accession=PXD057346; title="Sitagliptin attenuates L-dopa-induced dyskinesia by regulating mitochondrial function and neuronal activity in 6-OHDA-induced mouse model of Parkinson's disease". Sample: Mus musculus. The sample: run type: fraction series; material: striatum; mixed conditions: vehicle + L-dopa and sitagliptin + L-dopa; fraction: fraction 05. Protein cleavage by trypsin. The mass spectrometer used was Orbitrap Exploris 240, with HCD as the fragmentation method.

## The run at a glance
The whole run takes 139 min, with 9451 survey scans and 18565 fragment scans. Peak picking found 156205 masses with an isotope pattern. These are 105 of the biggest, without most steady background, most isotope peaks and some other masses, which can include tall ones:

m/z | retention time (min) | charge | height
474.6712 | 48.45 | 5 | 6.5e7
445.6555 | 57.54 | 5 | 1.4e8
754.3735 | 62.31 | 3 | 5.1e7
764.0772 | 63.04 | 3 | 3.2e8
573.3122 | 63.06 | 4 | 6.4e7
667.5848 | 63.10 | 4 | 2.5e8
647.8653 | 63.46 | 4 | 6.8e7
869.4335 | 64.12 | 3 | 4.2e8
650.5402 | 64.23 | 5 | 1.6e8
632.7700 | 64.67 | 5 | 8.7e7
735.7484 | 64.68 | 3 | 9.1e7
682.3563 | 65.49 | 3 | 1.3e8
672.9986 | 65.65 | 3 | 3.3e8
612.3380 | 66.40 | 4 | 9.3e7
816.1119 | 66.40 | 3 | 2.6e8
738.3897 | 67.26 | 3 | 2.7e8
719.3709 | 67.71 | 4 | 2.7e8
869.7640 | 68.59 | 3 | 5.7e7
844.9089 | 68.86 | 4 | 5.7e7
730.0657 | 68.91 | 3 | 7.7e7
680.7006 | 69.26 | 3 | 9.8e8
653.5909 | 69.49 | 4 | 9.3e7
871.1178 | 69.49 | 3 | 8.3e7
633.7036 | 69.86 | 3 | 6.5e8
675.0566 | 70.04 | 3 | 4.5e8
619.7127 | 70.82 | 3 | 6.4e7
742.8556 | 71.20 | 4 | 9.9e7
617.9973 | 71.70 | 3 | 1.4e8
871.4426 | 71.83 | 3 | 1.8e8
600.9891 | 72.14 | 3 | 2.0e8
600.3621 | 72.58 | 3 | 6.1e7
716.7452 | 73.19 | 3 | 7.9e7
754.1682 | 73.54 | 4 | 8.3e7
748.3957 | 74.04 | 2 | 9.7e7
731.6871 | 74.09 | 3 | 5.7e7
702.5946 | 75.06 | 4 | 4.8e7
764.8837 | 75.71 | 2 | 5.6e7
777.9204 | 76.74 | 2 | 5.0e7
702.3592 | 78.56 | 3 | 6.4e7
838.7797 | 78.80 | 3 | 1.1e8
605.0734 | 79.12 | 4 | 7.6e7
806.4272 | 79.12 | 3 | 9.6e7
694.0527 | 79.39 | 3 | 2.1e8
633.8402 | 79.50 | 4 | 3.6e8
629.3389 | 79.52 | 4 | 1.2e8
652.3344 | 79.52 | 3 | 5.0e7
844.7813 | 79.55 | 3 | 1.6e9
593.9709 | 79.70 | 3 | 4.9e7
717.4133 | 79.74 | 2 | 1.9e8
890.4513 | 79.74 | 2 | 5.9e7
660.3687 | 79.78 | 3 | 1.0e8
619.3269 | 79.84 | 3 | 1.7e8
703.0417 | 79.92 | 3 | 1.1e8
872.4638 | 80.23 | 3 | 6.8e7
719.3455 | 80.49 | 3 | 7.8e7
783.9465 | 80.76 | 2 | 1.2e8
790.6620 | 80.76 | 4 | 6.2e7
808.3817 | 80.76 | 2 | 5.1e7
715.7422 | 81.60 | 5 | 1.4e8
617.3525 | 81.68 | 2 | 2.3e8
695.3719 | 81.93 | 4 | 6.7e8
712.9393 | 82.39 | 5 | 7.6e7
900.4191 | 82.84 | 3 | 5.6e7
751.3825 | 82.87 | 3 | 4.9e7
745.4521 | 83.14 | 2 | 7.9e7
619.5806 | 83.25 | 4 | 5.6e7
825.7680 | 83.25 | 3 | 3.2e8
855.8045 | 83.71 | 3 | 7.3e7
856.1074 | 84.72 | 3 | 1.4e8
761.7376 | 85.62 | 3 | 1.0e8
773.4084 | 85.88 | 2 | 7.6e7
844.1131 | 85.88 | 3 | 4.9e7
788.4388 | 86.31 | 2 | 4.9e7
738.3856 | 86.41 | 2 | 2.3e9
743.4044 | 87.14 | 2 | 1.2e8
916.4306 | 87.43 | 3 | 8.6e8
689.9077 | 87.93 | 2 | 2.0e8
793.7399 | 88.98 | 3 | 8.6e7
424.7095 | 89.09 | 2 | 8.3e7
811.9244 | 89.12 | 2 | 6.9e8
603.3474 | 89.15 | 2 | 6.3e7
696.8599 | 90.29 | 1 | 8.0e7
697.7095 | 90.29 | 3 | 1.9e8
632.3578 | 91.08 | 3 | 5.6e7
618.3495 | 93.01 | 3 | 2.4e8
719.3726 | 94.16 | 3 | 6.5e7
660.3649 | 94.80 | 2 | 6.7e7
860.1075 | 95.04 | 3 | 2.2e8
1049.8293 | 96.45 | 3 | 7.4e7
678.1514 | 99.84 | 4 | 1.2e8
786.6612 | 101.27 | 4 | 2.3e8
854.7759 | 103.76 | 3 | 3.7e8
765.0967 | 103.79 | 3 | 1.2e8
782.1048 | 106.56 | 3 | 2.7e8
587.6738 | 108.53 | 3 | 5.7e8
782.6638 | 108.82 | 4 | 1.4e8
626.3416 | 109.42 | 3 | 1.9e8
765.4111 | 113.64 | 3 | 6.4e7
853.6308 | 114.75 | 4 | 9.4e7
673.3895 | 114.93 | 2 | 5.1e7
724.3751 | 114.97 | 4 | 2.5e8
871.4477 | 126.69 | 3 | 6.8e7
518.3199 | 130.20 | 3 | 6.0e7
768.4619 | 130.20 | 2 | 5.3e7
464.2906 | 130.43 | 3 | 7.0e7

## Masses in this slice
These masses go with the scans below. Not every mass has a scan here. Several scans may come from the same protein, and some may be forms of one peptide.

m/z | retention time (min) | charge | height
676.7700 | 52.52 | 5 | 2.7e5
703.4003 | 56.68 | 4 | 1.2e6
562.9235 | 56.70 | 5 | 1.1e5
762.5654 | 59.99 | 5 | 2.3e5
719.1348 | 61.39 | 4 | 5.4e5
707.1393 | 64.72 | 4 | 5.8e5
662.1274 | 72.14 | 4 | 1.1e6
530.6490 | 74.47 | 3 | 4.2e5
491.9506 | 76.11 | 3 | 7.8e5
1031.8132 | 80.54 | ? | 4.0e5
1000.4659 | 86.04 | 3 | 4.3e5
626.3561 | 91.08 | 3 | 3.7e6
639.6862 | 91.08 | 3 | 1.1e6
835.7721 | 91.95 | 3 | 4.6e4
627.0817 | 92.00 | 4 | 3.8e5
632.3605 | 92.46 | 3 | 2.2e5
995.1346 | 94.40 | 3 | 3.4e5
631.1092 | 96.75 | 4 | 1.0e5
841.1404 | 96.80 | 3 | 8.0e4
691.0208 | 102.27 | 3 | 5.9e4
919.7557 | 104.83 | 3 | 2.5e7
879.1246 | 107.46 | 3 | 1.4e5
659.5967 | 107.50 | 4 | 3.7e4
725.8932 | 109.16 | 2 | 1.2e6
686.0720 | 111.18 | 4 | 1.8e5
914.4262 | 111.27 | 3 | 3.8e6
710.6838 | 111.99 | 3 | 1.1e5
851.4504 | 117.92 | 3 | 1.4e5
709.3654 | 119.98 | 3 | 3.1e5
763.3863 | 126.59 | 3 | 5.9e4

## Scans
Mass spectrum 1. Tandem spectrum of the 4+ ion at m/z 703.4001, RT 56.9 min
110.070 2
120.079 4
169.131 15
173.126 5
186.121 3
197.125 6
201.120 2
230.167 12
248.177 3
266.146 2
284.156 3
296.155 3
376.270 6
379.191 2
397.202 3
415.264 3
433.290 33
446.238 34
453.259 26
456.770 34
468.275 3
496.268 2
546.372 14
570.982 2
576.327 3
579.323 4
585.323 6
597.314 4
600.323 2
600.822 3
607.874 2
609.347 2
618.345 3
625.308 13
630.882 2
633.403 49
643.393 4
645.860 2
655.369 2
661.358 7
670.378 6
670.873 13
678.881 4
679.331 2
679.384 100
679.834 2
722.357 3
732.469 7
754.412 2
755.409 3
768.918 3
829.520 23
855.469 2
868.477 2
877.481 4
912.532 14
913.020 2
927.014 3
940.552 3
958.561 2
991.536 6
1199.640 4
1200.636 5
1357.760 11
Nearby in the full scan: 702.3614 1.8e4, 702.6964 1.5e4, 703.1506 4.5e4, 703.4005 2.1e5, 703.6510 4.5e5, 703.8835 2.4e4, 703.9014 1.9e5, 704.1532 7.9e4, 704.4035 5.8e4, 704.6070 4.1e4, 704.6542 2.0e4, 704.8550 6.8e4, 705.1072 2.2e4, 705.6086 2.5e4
Leading candidate: [+229.1629]-TDPSRK[+229.1629]VDPPTTVEPVSLGK[+229.1629]
Confidence in the match: secure, 99%
Fragment ions: int(PV-CO) 169.131, int(TV-CO) 173.126, int(PV) 197.125, int(TV) 201.120, whole tag 230.167, int(PVS-H2O) 266.146, int(PVS) 284.156, int(PPT) 296.155, y1+ 376.270, int(PPTT) 397.202, y6++ 415.264, y2+ 433.290, b2+ 446.238, b8+++ 453.259, int(PPTTV) 496.268, y3+ 546.372, b12+++ 585.323, b13+++ 618.345, int(PPTTVE) 625.308, y4+ 633.403, b14+++ 661.358, b8-H2O++ 670.378, b8-NH3++ 670.873, b8++ 679.384, y5+ 732.469, y6+ 829.520, b12-H2O++ 868.477, b12++ 877.481, int(PSRK[+229.1629]VD) 912.532, b13++ 927.014, y7-H2O+ 940.552, y7+ 958.561, b14++ 991.536, b8+ 1357.760

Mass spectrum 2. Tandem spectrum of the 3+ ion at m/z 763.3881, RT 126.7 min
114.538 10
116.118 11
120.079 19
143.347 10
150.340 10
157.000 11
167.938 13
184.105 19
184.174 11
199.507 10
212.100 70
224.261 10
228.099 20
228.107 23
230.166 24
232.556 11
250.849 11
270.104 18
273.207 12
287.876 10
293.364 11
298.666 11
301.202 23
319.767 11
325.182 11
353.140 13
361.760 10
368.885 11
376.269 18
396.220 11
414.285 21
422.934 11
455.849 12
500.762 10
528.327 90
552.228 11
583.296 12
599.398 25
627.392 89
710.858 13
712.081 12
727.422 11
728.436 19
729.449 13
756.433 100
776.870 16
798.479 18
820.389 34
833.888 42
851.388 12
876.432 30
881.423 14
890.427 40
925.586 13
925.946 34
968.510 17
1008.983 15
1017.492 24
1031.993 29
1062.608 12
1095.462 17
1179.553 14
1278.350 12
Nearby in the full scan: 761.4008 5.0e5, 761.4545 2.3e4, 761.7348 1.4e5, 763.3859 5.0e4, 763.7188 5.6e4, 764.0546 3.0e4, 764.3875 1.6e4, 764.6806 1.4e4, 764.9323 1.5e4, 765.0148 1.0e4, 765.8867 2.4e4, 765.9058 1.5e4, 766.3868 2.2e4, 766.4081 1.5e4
Leading candidate: no peptide assigned

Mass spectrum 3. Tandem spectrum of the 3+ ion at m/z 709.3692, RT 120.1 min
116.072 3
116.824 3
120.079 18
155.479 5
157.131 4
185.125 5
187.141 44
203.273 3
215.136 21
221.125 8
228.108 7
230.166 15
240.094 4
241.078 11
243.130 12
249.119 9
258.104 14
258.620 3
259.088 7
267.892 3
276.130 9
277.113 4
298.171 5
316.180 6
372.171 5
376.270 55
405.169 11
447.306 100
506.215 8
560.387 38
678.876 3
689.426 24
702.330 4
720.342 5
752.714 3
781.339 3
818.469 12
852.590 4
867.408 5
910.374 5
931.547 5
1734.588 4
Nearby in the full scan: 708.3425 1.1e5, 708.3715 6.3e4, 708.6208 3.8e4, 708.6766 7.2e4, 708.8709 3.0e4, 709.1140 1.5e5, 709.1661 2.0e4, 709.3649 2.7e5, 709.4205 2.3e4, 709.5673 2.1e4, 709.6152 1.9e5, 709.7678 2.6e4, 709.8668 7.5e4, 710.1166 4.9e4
Leading candidate: TITFEQFQEALEELAK[+229.1629]
Confidence in the match: secure, 99%
Fragment ions: immonium F 120.079, int(AL-CO) 157.131, int(AL) 185.125, a2+ 187.141, b2+ 215.136, int(TF-CO) 221.125, whole tag 230.166, int(EQ-H2O) 240.094, int(EE-H2O) 241.078, int(LE) 243.130, int(TF) 249.119, int(EQ) 258.104, int(EE) 259.088, int(QF) 276.130, int(FE) 277.113, b3-H2O+ 298.171, b3+ 316.180, int(LEE) 372.171, y1+ 376.270, int(FEQ) 405.169, y2+ 447.306, int(TFEQ) 506.215, y3+ 560.387, y4+ 689.426, b6-H2O+ 702.330, b6+ 720.342, y5+ 818.469, b7+ 867.408, y6+ 931.547

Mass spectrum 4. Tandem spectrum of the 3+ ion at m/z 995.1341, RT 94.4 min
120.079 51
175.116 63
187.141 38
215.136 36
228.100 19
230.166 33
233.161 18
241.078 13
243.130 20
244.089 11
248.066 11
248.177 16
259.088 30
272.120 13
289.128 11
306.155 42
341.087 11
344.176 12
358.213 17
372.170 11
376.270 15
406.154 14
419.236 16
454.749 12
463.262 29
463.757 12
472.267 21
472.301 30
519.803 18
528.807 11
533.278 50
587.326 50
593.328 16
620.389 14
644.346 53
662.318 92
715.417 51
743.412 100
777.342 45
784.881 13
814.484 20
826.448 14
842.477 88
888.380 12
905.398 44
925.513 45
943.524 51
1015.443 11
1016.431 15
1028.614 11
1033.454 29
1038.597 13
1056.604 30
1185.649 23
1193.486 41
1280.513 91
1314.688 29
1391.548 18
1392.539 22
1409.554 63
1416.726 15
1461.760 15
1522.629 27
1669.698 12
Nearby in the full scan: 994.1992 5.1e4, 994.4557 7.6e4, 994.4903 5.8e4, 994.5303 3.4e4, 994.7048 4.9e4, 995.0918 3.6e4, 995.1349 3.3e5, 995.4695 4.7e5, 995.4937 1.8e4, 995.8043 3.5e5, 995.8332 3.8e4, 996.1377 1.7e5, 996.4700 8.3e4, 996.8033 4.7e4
Leading candidate: NK[+229.1629]DGVVTIEEFIESC[+57.0215]QQDENIMR
Confidence in the match: secure, 98%
Fragment ions: immonium F 120.079, y1+ 175.116, int(TI-CO) 187.141, int(TI) 215.136, whole tag 230.166, int(EE-H2O) 241.078, int(IE) 243.130, int(QD) 244.089, int(SC[+57.0215]) 248.066, int(EE) 259.088, int(DGV) 272.120, y2-NH3+ 289.128, y2+ 306.155, int(TIE) 344.176, int(IEE) 372.170, int(EEF) 406.154, y3+ 419.236, b7-H2O++ 463.262, b7-NH3++ 463.757, b7++ 472.267, b2+ 472.301, b8-H2O++ 519.803, b8++ 528.807, y4+ 533.278, b3+ 587.326, b9++ 593.328, b4+ 644.346, y5+ 662.318, a5+ 715.417, b5+ 743.412, y6+ 777.342, a6+ 814.484, b6+ 842.477, y7-NH3+ 888.380, y7+ 905.398, b7-H2O+ 925.513, b7+ 943.524, y8-H2O+ 1015.443, y8-NH3+ 1016.431, a8+ 1028.614, y8+ 1033.454, b8-H2O+ 1038.597, b8+ 1056.604, b9+ 1185.649, y9+ 1193.486, y10+ 1280.513, b10+ 1314.688, y11-H2O+ 1391.548, y11-NH3+ 1392.539, y11+ 1409.554, b11+ 1461.760, y12+ 1522.629, y13+ 1669.698

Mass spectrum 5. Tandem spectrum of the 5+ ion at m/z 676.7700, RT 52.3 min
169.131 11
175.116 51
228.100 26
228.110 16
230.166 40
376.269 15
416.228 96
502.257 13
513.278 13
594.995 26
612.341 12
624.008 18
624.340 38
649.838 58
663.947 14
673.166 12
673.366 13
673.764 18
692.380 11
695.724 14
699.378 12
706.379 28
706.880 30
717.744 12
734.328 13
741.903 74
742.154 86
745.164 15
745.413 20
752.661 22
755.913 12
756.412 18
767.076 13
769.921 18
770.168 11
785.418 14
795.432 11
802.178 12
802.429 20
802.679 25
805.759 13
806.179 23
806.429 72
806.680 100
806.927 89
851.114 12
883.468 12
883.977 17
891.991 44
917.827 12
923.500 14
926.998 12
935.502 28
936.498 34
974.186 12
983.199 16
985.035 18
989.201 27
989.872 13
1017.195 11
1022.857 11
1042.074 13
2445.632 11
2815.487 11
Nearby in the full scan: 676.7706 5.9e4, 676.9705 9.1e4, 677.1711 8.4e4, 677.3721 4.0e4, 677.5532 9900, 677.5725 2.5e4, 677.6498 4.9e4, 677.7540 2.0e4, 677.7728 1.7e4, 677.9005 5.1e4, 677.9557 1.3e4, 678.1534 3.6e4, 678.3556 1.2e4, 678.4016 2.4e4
Leading candidate: [+229.1629]-ADPVSLRNSELVSPVK[+229.1629]PERLSSGQAER
Confidence in the match: probable, 90%
Fragment ions: y1+ 175.116, whole tag 230.166, b2+ 416.228, y9++ 502.257, b3+ 513.278, y14+++ 594.995, b4+ 612.341, y15+++ 624.008, y15+++ isotope 624.340, b10++ 649.838, p-H2O^5 673.166, p-NH3^5 673.366, b5+ 699.378, b11++ 706.379, b11++ isotope 706.880, b16+++ 717.744, y7+ 734.328, b12++ 755.913, b12++ isotope 756.412, y12-NH3++ 785.418, y14-NH3++ 883.468, y14-NH3++ isotope 883.977, y14++ 891.991, y23+++ 923.500, y15-NH3++ 926.998, y15++ 935.502, y16++ 985.035

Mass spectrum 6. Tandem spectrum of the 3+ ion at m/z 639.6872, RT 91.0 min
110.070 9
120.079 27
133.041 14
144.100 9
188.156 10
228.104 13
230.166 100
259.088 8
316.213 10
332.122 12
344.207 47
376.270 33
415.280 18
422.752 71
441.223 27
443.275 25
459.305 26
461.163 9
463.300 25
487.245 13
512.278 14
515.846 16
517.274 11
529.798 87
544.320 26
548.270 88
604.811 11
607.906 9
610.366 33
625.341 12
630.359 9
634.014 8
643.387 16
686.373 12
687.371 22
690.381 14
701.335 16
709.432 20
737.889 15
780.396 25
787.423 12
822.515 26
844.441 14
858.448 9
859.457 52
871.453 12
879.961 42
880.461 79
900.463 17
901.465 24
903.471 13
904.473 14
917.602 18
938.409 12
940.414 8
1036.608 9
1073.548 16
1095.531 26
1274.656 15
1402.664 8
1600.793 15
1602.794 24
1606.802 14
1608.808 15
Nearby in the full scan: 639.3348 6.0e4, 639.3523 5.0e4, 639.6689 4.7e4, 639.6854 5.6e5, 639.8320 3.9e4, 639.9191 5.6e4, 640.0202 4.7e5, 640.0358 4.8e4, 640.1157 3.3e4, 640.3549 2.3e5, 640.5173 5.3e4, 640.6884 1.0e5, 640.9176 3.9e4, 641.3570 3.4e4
Leading candidate: [+229.1629]-NVTVTDVDIVFSK[+229.1629] with a sodium ion in place of a proton (+21.982 Da); the site is not settled
Confidence in the match: probable, 90%
Fragment ions: immonium F 120.079, whole tag 230.166, a1+ 316.213, b1+ 344.207, y1+ 376.270, a2+ 415.280, b2+ 443.275, y2+ 463.300, y7++ 529.798, b3+ 544.320, y3+ 610.366, p-NH3+++ 634.014, b4+ 643.387, y10++ 687.371, y4+ 709.432, y11++ 737.889, y12++ 787.423, y5+ 822.515, b6+ 859.457, b8+ 1095.531, y9+ 1274.656

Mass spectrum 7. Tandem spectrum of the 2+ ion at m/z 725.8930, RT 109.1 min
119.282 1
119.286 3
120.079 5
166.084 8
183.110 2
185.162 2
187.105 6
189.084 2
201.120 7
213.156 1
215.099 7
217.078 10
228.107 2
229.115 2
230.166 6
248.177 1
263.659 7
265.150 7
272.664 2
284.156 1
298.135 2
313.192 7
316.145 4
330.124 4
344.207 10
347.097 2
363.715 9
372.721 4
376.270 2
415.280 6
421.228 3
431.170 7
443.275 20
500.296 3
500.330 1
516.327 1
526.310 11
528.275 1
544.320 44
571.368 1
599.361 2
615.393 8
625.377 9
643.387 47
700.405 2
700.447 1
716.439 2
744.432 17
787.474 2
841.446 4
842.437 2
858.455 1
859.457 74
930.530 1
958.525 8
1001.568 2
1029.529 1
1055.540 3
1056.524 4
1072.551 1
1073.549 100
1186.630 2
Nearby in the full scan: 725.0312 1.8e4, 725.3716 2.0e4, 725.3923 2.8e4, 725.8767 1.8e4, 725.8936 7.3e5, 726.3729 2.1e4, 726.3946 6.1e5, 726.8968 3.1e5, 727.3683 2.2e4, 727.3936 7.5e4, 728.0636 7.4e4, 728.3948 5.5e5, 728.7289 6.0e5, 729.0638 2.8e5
Against scan 6, this peptide measures about 466.27 Da lighter. The peaks in common include that scan's b1+, b2+, b3+, b4+ and b6+.
Leading candidate: [+229.1629]-NVTVTDVDIVF
Confidence in the match: secure, 99%
Fragment ions: immonium F 120.079, y1+ 166.084, int(VT-H2O) 183.110, int(IV-CO) 185.162, int(DV-CO) 187.105, int(TD-CO) 189.084, int(VT) 201.120, int(IV) 213.156, int(DV) 215.099, int(TD) 217.078, int(DI) 229.115, whole tag 230.166, y2+ 265.150, int(VTD-H2O) 298.135, int(VTD) 316.145, int(DVD) 330.124, b1+ 344.207, a2+ 415.280, int(TDVD) 431.170, b2+ 443.275, a3+ 516.327, b3-H2O+ 526.310, b3+ 544.320, a4+ 615.393, b4-H2O+ 625.377, b4+ 643.387, a5+ 716.439, b5+ 744.432, b6-H2O+ 841.446, b6-NH3+ 842.437, b6+ 859.457, a7+ 930.530, b7+ 958.525, b8-H2O+ 1055.540, b8-NH3+ 1056.524, b8+ 1073.549, b9+ 1186.630

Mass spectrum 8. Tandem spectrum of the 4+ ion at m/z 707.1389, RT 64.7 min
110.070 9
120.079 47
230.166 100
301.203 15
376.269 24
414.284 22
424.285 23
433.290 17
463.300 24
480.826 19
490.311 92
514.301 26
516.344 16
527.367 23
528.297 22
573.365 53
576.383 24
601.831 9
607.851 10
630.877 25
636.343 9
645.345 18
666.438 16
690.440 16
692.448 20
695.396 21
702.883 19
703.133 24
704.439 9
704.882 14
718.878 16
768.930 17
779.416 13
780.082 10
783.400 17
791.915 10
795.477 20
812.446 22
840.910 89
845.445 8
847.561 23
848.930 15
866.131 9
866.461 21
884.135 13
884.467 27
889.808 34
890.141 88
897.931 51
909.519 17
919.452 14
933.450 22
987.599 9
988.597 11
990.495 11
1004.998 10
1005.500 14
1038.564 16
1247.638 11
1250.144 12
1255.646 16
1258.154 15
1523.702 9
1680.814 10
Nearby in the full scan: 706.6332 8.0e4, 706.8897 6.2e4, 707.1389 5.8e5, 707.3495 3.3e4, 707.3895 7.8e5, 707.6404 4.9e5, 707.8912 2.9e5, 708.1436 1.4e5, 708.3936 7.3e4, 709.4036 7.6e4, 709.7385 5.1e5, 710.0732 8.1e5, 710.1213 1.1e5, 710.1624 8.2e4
Leading candidate: [+229.1629]-AIIRENEFSFEDNAIK[+229.1629]GGK[+229.1629]
Confidence in the match: secure, 99%
Fragment ions: immonium F 120.079, whole tag 230.166, b1+ 301.203, y1+ 376.269, b2+ 414.284, y4++ 424.285, y2+ 433.290, y5++ 480.826, y3+ 490.311, y6++ 516.344, b3+ 527.367, b7++ 528.297, y7++ 573.365, b8++ 601.831, y8++ 630.877, b9-H2O++ 636.343, b9++ 645.345, b4-NH3+ 666.438, y9++ 695.396, p-NH3++++ 702.883, p-NH3++++ isotope 703.133, b10++ 718.878, y10++ 768.930, b16+++ 779.416, b11++ 783.400, b5-NH3+ 795.477, y11++ 812.446, b12++ 840.910, y4+ 847.561, b13++ 897.931, b6-NH3+ 909.519, b14++ 933.450, b7-NH3+ 1038.564, b12+ 1680.814

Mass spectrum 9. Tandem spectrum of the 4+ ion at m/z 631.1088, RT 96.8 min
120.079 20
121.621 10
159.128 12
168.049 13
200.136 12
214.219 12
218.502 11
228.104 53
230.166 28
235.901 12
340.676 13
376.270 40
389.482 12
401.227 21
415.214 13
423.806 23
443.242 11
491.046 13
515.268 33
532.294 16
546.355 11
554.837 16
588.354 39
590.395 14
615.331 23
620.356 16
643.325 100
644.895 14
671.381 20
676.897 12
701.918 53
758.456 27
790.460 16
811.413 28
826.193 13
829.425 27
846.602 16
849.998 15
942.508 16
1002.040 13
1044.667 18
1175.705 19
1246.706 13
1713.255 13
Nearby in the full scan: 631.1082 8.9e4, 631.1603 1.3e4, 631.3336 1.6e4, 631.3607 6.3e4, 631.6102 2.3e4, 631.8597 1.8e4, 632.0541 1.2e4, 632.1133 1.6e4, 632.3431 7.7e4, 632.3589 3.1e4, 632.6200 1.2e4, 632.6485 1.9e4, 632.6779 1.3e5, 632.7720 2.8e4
Leading candidate: [+229.1629]-GGGNQVSLLNIMM[+15.9949]DLK[+229.1629]K[+229.1629]
Confidence in the match: probable, 90%
Next best: [+229.1629]-GGGNQVSLLNIM[+15.9949]MDLK[+229.1629]K[+229.1629], outside chance, 10%
Fragment ions for the first candidate: whole tag 230.166, y1+ 376.270, b3+ 401.227, y3++ 423.806, b4+ 515.268, y5++ 554.837, y6-CH4SO++ 588.354, a5+ 615.331, y6++ 620.356, b5+ 643.325, y7-CH4SO++ 644.895, y7++ 676.897, y9-CH4SO++ 758.456, y9++ 790.460, b7-H2O+ 811.413, b7+ 829.425, y3+ 846.602, b8+ 942.508, y5-CH4SO+ 1044.667, y6-CH4SO+ 1175.705

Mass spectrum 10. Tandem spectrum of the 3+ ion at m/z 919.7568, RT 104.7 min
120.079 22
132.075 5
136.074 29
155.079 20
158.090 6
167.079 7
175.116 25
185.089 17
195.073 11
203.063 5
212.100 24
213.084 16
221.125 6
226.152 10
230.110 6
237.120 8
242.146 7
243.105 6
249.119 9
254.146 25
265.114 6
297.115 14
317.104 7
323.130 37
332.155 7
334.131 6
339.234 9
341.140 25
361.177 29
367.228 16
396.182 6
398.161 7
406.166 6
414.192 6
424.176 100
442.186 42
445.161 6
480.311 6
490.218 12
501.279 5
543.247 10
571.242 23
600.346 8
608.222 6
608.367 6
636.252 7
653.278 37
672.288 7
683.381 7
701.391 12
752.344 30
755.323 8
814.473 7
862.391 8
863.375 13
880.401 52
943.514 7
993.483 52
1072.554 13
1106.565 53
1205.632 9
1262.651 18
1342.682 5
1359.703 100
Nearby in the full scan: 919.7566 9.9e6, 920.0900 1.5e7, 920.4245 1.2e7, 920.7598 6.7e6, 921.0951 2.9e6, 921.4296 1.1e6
Leading candidate: [+229.1629]-DGVVTIEEFIESC[+57.0215]QQDENIM[+15.9949]R
Confidence in the match: probable, 90%
Fragment ions: immonium F 120.079, y1-NH3+ 158.090, y1+ 175.116, b3+ 501.279, b4+ 600.346, b5-H2O+ 683.381, b5+ 701.391, b6+ 814.473, b7+ 943.514, b8+ 1072.554

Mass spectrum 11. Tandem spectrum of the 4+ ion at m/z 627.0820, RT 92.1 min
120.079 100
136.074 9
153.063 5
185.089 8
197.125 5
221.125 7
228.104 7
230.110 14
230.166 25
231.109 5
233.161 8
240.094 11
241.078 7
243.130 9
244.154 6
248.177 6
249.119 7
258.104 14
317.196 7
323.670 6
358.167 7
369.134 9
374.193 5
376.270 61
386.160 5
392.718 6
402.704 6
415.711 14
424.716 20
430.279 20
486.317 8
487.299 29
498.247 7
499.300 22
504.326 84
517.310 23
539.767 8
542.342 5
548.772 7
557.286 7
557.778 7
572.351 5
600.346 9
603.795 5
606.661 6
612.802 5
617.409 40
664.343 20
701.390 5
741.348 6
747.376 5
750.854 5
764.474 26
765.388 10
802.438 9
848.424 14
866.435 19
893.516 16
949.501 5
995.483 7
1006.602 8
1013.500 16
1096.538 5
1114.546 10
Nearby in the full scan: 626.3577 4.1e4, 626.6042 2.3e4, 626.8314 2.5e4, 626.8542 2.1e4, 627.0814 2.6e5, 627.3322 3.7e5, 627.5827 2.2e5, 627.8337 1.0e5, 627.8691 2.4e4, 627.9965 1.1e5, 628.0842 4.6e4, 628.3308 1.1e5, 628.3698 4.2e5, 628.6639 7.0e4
Leading candidate: [+229.1629]-SISM[+15.9949]TTFTQQEIEFLQK[+229.1629]
Confidence in the match: secure, 99%
Fragment ions: immonium F 120.079, int(TF-CO) 221.125, int(TQ) 230.110, whole tag 230.166, int(TF-H2O) 231.109, int(QE-H2O) 240.094, int(EI) 243.130, y2-NH3++ 244.154, int(TF) 249.119, int(QE) 258.104, b1+ 317.196, int(TQQ) 358.167, y1+ 376.270, int(QQE) 386.160, b2+ 430.279, y2-H2O+ 486.317, y2-NH3+ 487.299, b3-H2O+ 499.300, y2+ 504.326, b3+ 517.310, b4-CH4SO+ 600.346, y3+ 617.409, b4+ 664.343, b5-CH4SO+ 701.390, b5-H2O+ 747.376, y4+ 764.474, b5+ 765.388, b6-CH4SO+ 802.438, b6-H2O+ 848.424, b6+ 866.435, y5+ 893.516, b7-CH4SO+ 949.501, b7-H2O+ 995.483, y6+ 1006.602, b7+ 1013.500, b8-H2O+ 1096.538, b8+ 1114.546

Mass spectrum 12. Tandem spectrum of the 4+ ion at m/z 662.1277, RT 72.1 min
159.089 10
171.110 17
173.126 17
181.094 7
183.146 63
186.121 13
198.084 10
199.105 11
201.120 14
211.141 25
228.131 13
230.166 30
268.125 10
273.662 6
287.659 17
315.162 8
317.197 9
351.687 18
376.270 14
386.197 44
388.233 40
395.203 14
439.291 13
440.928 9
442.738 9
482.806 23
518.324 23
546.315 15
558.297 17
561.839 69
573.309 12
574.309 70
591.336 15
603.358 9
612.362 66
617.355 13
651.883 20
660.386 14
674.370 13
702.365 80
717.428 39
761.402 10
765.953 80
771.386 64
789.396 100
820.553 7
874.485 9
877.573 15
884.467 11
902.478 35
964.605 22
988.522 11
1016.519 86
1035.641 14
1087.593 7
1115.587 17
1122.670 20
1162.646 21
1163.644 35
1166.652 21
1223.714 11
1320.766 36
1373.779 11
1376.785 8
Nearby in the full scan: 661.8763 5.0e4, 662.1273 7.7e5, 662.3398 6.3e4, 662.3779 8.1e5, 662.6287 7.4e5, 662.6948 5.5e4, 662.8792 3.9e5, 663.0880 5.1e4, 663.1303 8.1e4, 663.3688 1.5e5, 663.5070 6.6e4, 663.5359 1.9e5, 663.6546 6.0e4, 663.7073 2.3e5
Leading candidate: [+229.1629]-SAWQSLNVPLPTSASGSK[+229.1629]K[+229.1629]
Confidence in the match: secure, 99%
Fragment ions: immonium W 159.089, int(PT-CO) 171.110, int(SL-CO) 173.126, int(PT-H2O) 181.094, int(PL-CO) 183.146, int(PT) 199.105, int(SL) 201.120, int(PL) 211.141, int(LN) 228.131, whole tag 230.166, int(SLN) 315.162, b1+ 317.197, y1+ 376.270, b2+ 388.233, y4++ 439.291, y9+++ 440.928, y5++ 482.806, y6++ 518.324, a3+ 546.315, y7++ 561.839, b3+ 574.309, y8-H2O++ 603.358, y8++ 612.362, y9-H2O++ 651.883, a4+ 674.370, b4+ 702.365, y10++ 717.428, a5+ 761.402, y11++ 765.953, b5-H2O+ 771.386, b5+ 789.396, y3+ 820.553, a6+ 874.485, y4+ 877.573, b6-H2O+ 884.467, b6+ 902.478, y5+ 964.605, a7+ 988.522, b7+ 1016.519, y6+ 1035.641, a8+ 1087.593, b8+ 1115.587, y7+ 1122.670, y8+ 1223.714, y9+ 1320.766

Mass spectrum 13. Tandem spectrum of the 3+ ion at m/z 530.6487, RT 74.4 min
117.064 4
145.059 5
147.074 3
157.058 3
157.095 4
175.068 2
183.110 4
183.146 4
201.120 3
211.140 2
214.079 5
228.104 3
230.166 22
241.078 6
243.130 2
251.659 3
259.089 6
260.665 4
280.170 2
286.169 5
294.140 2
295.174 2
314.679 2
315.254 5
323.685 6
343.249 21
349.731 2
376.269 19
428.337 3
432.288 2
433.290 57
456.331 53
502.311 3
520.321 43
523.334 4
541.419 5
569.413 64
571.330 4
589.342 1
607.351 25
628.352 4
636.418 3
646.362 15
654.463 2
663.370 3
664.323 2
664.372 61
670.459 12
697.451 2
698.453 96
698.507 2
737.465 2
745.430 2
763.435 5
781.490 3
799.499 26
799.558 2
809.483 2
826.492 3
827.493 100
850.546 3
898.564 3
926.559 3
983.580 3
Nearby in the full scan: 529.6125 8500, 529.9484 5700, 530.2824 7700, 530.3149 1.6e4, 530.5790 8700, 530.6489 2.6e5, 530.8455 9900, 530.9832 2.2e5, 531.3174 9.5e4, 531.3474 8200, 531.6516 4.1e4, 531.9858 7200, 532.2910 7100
Leading candidate: [+229.1629]-LLLEEVGSSGK[+229.1629]
Confidence in the match: secure, 99%
Fragment ions: int(GS-CO) 117.064, int(GS) 145.059, int(SS-CO) 147.074, int(SS-H2O) 157.058, int(VG) 157.095, int(SS) 175.068, whole tag 230.166, int(EE-H2O) 241.078, int(LE) 243.130, y3-H2O++ 251.659, int(EE) 259.089, y3++ 260.665, y4-H2O++ 295.174, a1+ 315.254, y5-H2O++ 323.685, b1+ 343.249, y1+ 376.269, a2+ 428.337, y2+ 433.290, b2+ 456.331, y3-H2O+ 502.311, y3+ 520.321, a3+ 541.419, b3+ 569.413, y4-H2O+ 589.342, y4+ 607.351, y5-H2O+ 646.362, y5+ 664.372, a4+ 670.459, b4+ 698.453, y6-H2O+ 745.430, y6+ 763.435, a5+ 799.499, b5-H2O+ 809.483, b5+ 827.493, a6+ 898.564, b6+ 926.559, b7+ 983.580

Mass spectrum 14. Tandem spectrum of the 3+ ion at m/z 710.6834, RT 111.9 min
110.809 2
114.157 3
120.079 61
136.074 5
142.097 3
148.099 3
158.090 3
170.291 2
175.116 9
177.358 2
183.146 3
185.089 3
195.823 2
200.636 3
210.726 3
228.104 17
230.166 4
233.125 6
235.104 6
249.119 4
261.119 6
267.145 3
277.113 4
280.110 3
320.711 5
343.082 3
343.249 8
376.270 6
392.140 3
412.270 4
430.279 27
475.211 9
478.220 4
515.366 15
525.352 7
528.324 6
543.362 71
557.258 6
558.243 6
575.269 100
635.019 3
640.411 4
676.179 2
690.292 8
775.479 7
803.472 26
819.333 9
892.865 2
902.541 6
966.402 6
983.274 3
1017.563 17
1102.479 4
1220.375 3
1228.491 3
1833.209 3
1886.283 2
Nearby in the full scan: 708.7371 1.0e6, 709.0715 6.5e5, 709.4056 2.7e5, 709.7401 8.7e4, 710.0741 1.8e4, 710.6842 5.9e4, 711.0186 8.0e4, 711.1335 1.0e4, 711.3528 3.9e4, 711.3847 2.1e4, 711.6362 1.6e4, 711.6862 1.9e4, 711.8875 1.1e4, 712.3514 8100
Leading candidate: [+229.1629]-ISIPYVDFFEDPSSER
Confidence in the match: secure, 99%
Fragment ions: immonium F 120.079, immonium Y 136.074, y1-NH3+ 158.090, y1+ 175.116, int(PS) 185.089, whole tag 230.166, int(PY-CO) 233.125, int(FE-CO) 249.119, int(PY) 261.119, int(FE) 277.113, b1+ 343.249, int(FED) 392.140, b2-H2O+ 412.270, b2+ 430.279, int(PYVD) 475.211, y4+ 478.220, a3+ 515.366, b3-H2O+ 525.352, b3+ 543.362, y5-H2O+ 557.258, y5-NH3+ 558.243, y5+ 575.269, b4+ 640.411, y6+ 690.292, a5+ 775.479, b5+ 803.472, y7+ 819.333, b6+ 902.541, y8+ 966.402, b7+ 1017.563, y10+ 1228.491

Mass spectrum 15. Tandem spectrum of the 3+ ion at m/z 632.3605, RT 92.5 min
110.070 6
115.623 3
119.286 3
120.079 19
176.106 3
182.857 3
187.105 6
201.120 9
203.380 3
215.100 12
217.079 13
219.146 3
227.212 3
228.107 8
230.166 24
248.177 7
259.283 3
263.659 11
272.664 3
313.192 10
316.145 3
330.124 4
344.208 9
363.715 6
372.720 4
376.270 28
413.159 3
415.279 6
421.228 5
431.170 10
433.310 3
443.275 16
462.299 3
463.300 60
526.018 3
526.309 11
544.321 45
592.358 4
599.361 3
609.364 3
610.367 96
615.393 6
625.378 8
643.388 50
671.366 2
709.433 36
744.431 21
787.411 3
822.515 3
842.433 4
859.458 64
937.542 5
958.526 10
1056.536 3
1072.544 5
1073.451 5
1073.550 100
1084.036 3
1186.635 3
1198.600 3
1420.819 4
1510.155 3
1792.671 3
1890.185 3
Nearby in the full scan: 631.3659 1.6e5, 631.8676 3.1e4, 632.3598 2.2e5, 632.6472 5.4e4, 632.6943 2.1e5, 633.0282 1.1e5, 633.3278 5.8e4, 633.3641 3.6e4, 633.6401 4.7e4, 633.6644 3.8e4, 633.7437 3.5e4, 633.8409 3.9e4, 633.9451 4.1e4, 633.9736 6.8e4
Relative to scan 6, this peptide measures about 21.98 Da lighter. Shared peaks include that scan's b3+, b4+, b6+, y1+, y2+, y3+, y4+ and y5+. Shifted by that mass: scan 6's b8+ to 1073.550.
Leading candidate: [+229.1629]-NVTVTDVDIVFSK[+229.1629]
Confidence in the match: secure, 99%
Fragment ions: immonium F 120.079, int(DV-CO) 187.105, int(VT) 201.120, int(DV) 215.100, int(TD) 217.079, whole tag 230.166, int(VTD) 316.145, int(DVD) 330.124, b1+ 344.208, y1+ 376.270, a2+ 415.279, int(TDVD) 431.170, b2+ 443.275, y2+ 463.300, b3-H2O+ 526.309, b3+ 544.321, y3-H2O+ 592.358, y3+ 610.367, a4+ 615.393, b4-H2O+ 625.378, b4+ 643.388, y4+ 709.433, b5+ 744.431, y5+ 822.515, b6-NH3+ 842.433, b6+ 859.458, y6+ 937.542, b7+ 958.526, b8+ 1073.550, b9+ 1186.635

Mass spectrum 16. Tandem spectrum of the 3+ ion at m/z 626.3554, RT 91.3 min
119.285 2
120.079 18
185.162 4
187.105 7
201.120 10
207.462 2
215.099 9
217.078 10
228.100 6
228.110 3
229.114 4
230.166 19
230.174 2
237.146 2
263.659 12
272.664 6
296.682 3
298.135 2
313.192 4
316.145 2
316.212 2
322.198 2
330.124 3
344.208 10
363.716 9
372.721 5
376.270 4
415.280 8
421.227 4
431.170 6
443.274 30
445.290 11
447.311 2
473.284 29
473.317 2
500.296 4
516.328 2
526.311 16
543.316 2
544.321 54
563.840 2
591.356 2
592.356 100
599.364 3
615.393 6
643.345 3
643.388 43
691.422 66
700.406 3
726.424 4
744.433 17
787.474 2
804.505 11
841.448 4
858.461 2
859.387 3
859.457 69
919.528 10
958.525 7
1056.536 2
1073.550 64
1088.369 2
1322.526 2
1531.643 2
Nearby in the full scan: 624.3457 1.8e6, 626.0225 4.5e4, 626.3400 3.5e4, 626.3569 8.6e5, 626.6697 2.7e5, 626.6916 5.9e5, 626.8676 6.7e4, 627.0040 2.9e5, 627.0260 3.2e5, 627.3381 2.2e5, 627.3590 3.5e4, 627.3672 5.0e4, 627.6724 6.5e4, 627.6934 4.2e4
Against scan 15, the neutral mass is about 18.02 Da lighter. Recurring here: that scan's b2+, b3+, b4+, b5+, b6+, b7+, b8+ and y1+. Moved by the same mass: scan 15's y2+ to 445.290, y3+ to 592.356, y4+ to 691.422, y5+ to 804.505, y6+ to 919.528.
Leading candidate: [+229.1629]-NVTVTDVDIVFS[-18.0106]K[+229.1629]
Confidence in the match: probable, 90%
Fragment ions: immonium F 120.079, int(DV-CO) 187.105, int(VT) 201.120, int(DV) 215.099, int(TD) 217.078, int(DI) 229.114, whole tag 230.166, y3++ 296.682, int(VTD-H2O) 298.135, int(VTD) 316.145, a1+ 316.212, int(DVD) 330.124, b1+ 344.208, y1+ 376.270, a2+ 415.280, int(TDVD) 431.170, b2+ 443.274, y2+ 445.290, a3+ 516.328, b3-H2O+ 526.311, b3+ 544.321, y3+ 592.356, a4+ 615.393, b4+ 643.388, y4+ 691.422, b5-H2O+ 726.424, b5+ 744.433, y5-NH3+ 787.474, y5+ 804.505, b6-H2O+ 841.448, b6+ 859.457, y6+ 919.528, b7+ 958.525, b8+ 1073.550

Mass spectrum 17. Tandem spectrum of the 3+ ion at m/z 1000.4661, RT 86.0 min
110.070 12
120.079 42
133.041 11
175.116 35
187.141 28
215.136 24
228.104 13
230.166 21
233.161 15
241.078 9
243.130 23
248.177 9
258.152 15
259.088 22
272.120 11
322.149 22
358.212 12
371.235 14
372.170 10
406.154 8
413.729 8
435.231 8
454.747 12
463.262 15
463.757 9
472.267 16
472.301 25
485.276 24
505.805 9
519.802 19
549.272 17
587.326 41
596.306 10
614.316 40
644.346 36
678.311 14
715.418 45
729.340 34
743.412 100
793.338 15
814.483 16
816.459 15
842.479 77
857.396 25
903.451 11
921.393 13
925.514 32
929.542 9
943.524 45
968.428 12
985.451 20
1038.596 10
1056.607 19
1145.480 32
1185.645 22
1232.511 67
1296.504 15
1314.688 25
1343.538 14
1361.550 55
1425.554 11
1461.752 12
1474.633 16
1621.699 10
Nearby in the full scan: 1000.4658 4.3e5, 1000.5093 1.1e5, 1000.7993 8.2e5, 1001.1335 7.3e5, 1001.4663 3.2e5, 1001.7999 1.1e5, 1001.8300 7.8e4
Against scan 4, this peptide measures about 16.00 Da heavier. Recurring here: scan 4's b6+, b7+, b7++, b8+, b9+, b10+, b11+ and y1+. Shifted by that mass: scan 4's y2+ to 322.149, y3+ to 435.231, y4+ to 549.272, y5+ to 678.311, y6+ to 793.338.
Leading candidate: NK[+229.1629]DGVVTIEEFIESC[+57.0215]QQDENIM[+15.9949]R
Confidence in the match: secure, 99%
Fragment ions: immonium F 120.079, immonium C(cam) 133.041, y1+ 175.116, int(TI-CO) 187.141, int(TI) 215.136, whole tag 230.166, int(EE-H2O) 241.078, int(IE) 243.130, y2-CH4SO+ 258.152, int(EE) 259.088, int(DGV) 272.120, y2+ 322.149, y3-CH4SO+ 371.235, int(IEE) 372.170, int(EEF) 406.154, y3+ 435.231, b7-H2O++ 463.262, b7-NH3++ 463.757, b7++ 472.267, b2+ 472.301, y4-CH4SO+ 485.276, b8-H2O++ 519.802, y4+ 549.272, b3+ 587.326, y5-CH4SO+ 614.316, b4+ 644.346, y5+ 678.311, a5+ 715.418, y6-CH4SO+ 729.340, b5+ 743.412, y6+ 793.338, a6+ 814.483, b6+ 842.479, y7-CH4SO+ 857.396, y7+ 921.393, b7-H2O+ 925.514, b7+ 943.524, y8-CH4SO+ 985.451, b8-H2O+ 1038.596, b8+ 1056.607, y9-CH4SO+ 1145.480, b9+ 1185.645, y10-CH4SO+ 1232.511, y10+ 1296.504, b10+ 1314.688, y11-CH4SO+ 1361.550, y11+ 1425.554, b11+ 1461.752, y12-CH4SO+ 1474.633, y13-CH4SO+ 1621.699

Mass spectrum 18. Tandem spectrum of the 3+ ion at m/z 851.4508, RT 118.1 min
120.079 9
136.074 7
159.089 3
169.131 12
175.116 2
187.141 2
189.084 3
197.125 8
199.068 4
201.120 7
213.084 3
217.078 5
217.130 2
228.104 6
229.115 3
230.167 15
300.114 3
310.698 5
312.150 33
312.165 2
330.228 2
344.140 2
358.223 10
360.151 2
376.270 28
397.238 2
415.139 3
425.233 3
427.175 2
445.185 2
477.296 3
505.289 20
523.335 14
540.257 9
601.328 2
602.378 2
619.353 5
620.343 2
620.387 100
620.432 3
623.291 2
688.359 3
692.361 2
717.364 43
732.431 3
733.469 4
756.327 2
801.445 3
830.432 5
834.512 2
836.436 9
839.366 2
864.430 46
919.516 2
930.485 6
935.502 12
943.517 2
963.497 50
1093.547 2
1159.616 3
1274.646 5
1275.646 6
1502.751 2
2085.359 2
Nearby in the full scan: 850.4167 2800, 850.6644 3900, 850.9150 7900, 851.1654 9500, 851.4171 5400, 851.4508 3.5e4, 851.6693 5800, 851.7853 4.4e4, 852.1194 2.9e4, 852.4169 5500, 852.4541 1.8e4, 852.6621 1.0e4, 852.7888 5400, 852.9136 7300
Leading candidate: [+229.1629]-QFPDFVPVDIDTDTIPFK[+229.1629]
Confidence in the match: secure, 99%
Fragment ions: immonium F 120.079, int(VP-CO) 169.131, int(DT-CO) 189.084, int(VP) 197.125, int(DT-H2O) 199.068, int(DI-CO) 201.120, int(PD) 213.084, int(DT) 217.078, int(DI) 229.115, whole tag 230.167, y3++ 310.698, int(PVD) 312.150, a1+ 330.228, int(DID) 344.140, b1+ 358.223, int(FPD) 360.151, y1+ 376.270, int(PVDI) 425.233, int(DIDT) 445.185, a2+ 477.296, b2+ 505.289, y2+ 523.335, int(PVDID) 540.257, y3-H2O+ 602.378, y3+ 620.387, y10-H2O++ 688.359, b4+ 717.364, y4+ 733.469, y5+ 834.512, y13-NH3++ 836.436, b5+ 864.430, a6+ 935.502, b6+ 963.497, b8+ 1159.616, b9+ 1274.646, b9+ isotope 1275.646, b11+ 1502.751

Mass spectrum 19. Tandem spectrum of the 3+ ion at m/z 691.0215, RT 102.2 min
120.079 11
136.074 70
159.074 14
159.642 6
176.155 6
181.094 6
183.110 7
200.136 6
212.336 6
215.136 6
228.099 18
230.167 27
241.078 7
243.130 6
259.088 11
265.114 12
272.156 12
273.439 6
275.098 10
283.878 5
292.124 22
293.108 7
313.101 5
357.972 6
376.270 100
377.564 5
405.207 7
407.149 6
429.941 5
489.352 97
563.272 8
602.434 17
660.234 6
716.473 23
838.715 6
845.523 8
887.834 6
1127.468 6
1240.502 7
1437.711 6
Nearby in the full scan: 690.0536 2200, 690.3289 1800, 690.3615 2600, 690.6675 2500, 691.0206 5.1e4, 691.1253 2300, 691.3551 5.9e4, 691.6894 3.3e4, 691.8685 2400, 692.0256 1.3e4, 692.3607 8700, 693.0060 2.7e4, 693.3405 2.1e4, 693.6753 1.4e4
Leading candidate: SAIYQLEEEYENLLK[+229.1629]
Confidence in the match: secure, 99%
Fragment ions: immonium Y 136.074, b2+ 159.074, int(LE-CO) 215.136, whole tag 230.167, int(EE-H2O) 241.078, int(LE) 243.130, int(EE) 259.088, int(EY-CO) 265.114, b3+ 272.156, int(EY-H2O) 275.098, int(YQ) 292.124, int(EY) 293.108, y1+ 376.270, int(IYQ) 405.207, int(YEN) 407.149, y2+ 489.352, b5+ 563.272, y3+ 602.434, y4+ 716.473, y5+ 845.523

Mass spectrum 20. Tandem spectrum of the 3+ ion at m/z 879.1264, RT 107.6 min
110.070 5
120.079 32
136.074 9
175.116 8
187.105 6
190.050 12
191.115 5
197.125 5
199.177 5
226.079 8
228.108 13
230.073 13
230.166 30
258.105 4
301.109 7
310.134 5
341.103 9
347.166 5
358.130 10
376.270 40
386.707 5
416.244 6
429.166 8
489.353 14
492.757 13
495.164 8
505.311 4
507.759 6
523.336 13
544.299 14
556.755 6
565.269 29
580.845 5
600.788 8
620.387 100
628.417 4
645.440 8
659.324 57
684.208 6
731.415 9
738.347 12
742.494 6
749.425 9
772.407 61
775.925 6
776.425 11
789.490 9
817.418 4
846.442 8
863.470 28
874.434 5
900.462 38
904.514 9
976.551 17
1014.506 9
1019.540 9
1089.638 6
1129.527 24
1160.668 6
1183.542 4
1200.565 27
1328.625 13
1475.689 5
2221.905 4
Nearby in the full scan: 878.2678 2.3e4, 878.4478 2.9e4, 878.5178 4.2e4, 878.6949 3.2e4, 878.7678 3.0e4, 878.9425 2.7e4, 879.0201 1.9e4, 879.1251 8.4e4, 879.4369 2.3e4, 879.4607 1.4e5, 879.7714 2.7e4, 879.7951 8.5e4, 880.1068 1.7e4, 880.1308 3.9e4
Leading candidate: [+229.1629]-WQDIQNDAQFAIINEPFK[+229.1629]
Confidence in the match: secure, 99%
Fragment ions: immonium F 120.079, int(ND) 230.073, whole tag 230.166, int(NDA) 301.109, int(AQF) 347.166, int(QND) 358.130, y1+ 376.270, b1+ 416.244, int(QNDA) 429.166, y2+ 523.336, b2+ 544.299, y3+ 620.387, b3+ 659.324, y4-H2O+ 731.415, y4+ 749.425, b4+ 772.407, y5-NH3+ 846.442, y5+ 863.470, b5+ 900.462, y6+ 976.551, b6+ 1014.506, y7+ 1089.638, b7+ 1129.527, y8+ 1160.668, b8-NH3+ 1183.542, b8+ 1200.565, b9+ 1328.625, b10+ 1475.689

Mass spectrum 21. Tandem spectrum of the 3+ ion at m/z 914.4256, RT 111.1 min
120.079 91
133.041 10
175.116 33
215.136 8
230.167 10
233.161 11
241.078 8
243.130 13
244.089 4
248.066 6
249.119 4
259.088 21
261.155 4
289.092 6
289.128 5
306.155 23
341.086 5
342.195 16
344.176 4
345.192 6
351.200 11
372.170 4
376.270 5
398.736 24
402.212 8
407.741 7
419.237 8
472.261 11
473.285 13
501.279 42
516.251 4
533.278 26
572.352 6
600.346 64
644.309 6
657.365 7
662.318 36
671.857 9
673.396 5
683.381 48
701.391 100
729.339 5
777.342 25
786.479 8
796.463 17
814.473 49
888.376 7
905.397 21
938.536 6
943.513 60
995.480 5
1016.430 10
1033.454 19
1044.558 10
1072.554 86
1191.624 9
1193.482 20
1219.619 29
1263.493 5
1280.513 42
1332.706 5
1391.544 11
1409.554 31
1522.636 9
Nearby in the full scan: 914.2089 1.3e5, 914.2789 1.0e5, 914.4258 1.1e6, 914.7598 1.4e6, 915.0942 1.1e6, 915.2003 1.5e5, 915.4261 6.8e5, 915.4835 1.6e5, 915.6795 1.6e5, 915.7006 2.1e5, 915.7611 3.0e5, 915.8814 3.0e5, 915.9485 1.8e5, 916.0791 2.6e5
Compared with scan 10, this peptide measures about 15.99 Da lighter. Shared peaks include that scan's b3+, b4+, b5+, b6+, b7+, b8+ and y1+.
Leading candidate: [+229.1629]-DGVVTIEEFIESC[+57.0215]QQDENIMR
Confidence in the match: secure, 99%
Fragment ions: immonium F 120.079, immonium C(cam) 133.041, y1+ 175.116, int(TI) 215.136, whole tag 230.167, int(FI-CO) 233.161, int(EE-H2O) 241.078, int(IE) 243.130, int(QD) 244.089, int(SC[+57.0215]) 248.066, int(EE) 259.088, int(FI) 261.155, int(C[+57.0215]Q) 289.092, y2-NH3+ 289.128, y2+ 306.155, int(TIE) 344.176, b1+ 345.192, int(IEE) 372.170, b2+ 402.212, y3+ 419.237, a3+ 473.285, b3+ 501.279, y4-NH3+ 516.251, y4+ 533.278, a4+ 572.352, b4+ 600.346, y5-H2O+ 644.309, y5+ 662.318, a5+ 673.396, b5-H2O+ 683.381, b5+ 701.391, y6+ 777.342, a6+ 786.479, b6-H2O+ 796.463, b6+ 814.473, y7-NH3+ 888.376, y7+ 905.397, b7+ 943.513, y8-NH3+ 1016.430, y8+ 1033.454, a8+ 1044.558, b8+ 1072.554, a9+ 1191.624, y9+ 1193.482, b9+ 1219.619, y10-NH3+ 1263.493, y10+ 1280.513, b10+ 1332.706, y11-H2O+ 1391.544, y11+ 1409.554, y12+ 1522.636

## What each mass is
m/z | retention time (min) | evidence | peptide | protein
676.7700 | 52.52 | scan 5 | [+229.1629]-ADPVSLRNSELVSPVK[+229.1629]PERLSSGQAER | Gprin1
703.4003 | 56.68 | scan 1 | [+229.1629]-TDPSRK[+229.1629]VDPPTTVEPVSLGK[+229.1629] | Gprin1
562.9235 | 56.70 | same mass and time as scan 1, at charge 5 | [+229.1629]-TDPSRK[+229.1629]VDPPTTVEPVSLGK[+229.1629] | Gprin1
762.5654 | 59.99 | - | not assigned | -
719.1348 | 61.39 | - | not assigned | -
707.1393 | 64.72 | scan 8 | [+229.1629]-AIIRENEFSFEDNAIK[+229.1629]GGK[+229.1629] | Chd3
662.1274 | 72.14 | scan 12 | [+229.1629]-SAWQSLNVPLPTSASGSK[+229.1629]K[+229.1629] | Dzank1
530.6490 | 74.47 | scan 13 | [+229.1629]-LLLEEVGSSGK[+229.1629] | Dzank1
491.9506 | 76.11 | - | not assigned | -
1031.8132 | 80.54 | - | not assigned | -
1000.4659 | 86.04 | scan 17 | NK[+229.1629]DGVVTIEEFIESC[+57.0215]QQDENIM[+15.9949]R | Kcnip2
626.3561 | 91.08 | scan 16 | [+229.1629]-NVTVTDVDIVFS[-18.0106]K[+229.1629] | Tppp
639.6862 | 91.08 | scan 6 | [+229.1629]-NVTVTDVDIVFSK[+229.1629], carrying a sodium ion in place of a proton (+21.982 Da) at an undetermined site | Tppp
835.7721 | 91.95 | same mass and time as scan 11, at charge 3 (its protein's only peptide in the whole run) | [+229.1629]-SISM[+15.9949]TTFTQQEIEFLQK[+229.1629] | Agfg1 (rests on one peptide)
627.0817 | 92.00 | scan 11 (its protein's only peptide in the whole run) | [+229.1629]-SISM[+15.9949]TTFTQQEIEFLQK[+229.1629] | Agfg1 (rests on one peptide)
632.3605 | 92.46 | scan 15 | [+229.1629]-NVTVTDVDIVFSK[+229.1629] | Tppp
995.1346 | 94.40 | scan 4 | NK[+229.1629]DGVVTIEEFIESC[+57.0215]QQDENIMR | Kcnip2
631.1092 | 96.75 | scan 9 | [+229.1629]-GGGNQVSLLNIMM[+15.9949]DLK[+229.1629]K[+229.1629] (site uncertain) | Chd3
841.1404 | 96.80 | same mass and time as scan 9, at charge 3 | [+229.1629]-GGGNQVSLLNIMM[+15.9949]DLK[+229.1629]K[+229.1629] (site uncertain) | Chd3
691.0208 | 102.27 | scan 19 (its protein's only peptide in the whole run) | SAIYQLEEEYENLLK[+229.1629] | Dsp (rests on one peptide)
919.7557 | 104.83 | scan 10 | [+229.1629]-DGVVTIEEFIESC[+57.0215]QQDENIM[+15.9949]R | Kcnip2
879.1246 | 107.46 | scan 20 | [+229.1629]-WQDIQNDAQFAIINEPFK[+229.1629] | Chd3
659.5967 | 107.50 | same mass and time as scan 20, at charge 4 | [+229.1629]-WQDIQNDAQFAIINEPFK[+229.1629] | Chd3
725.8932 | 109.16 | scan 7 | [+229.1629]-NVTVTDVDIVF | Tppp
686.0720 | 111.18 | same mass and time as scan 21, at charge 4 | [+229.1629]-DGVVTIEEFIESC[+57.0215]QQDENIMR | Kcnip2
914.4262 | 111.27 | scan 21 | [+229.1629]-DGVVTIEEFIESC[+57.0215]QQDENIMR | Kcnip2
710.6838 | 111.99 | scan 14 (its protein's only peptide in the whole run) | [+229.1629]-ISIPYVDFFEDPSSER | Snx14 (rests on one peptide)
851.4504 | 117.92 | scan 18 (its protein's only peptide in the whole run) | [+229.1629]-QFPDFVPVDIDTDTIPFK[+229.1629] | Ddx55 (rests on one peptide)
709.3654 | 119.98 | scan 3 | TITFEQFQEALEELAK[+229.1629] | Tppp
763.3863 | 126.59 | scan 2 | not assigned | -

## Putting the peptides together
- Scans 1 and 5: 2 peptides of G protein-regulated inducer of neurite outgrowth 1 (Gprin1, Q3UNH4). These scans cover residues 357-383 and 596-615 of its 932 residues.
- Scans 3, 6, 7, 15 and 16: 3 peptides of Tubulin polymerization-promoting protein (Tppp, Q7TQD2). These scans cover residues 89-101 and 109-124 of its 218 residues.
- Scans 4, 10, 17 and 21: 2 peptides of A-type potassium channel modulatory protein KCNIP2 (Kcnip2, Q9JJ69). These scans cover residues 239-261 of its 270 residues.
- Scans 8, 9 and 20: 3 peptides of Chromodomain helicase DNA binding protein 3 (Chd3, B1AR17). These scans cover residues 876-894, 1063-1079 and 1813-1830 of its 2055 residues.
- Scans 12 and 13: 2 peptides of Double zinc ribbon and ankyrin repeat-containing protein 1 (Dzank1, Q8C008). These scans cover residues 437-455 and 634-644 of its 778 residues.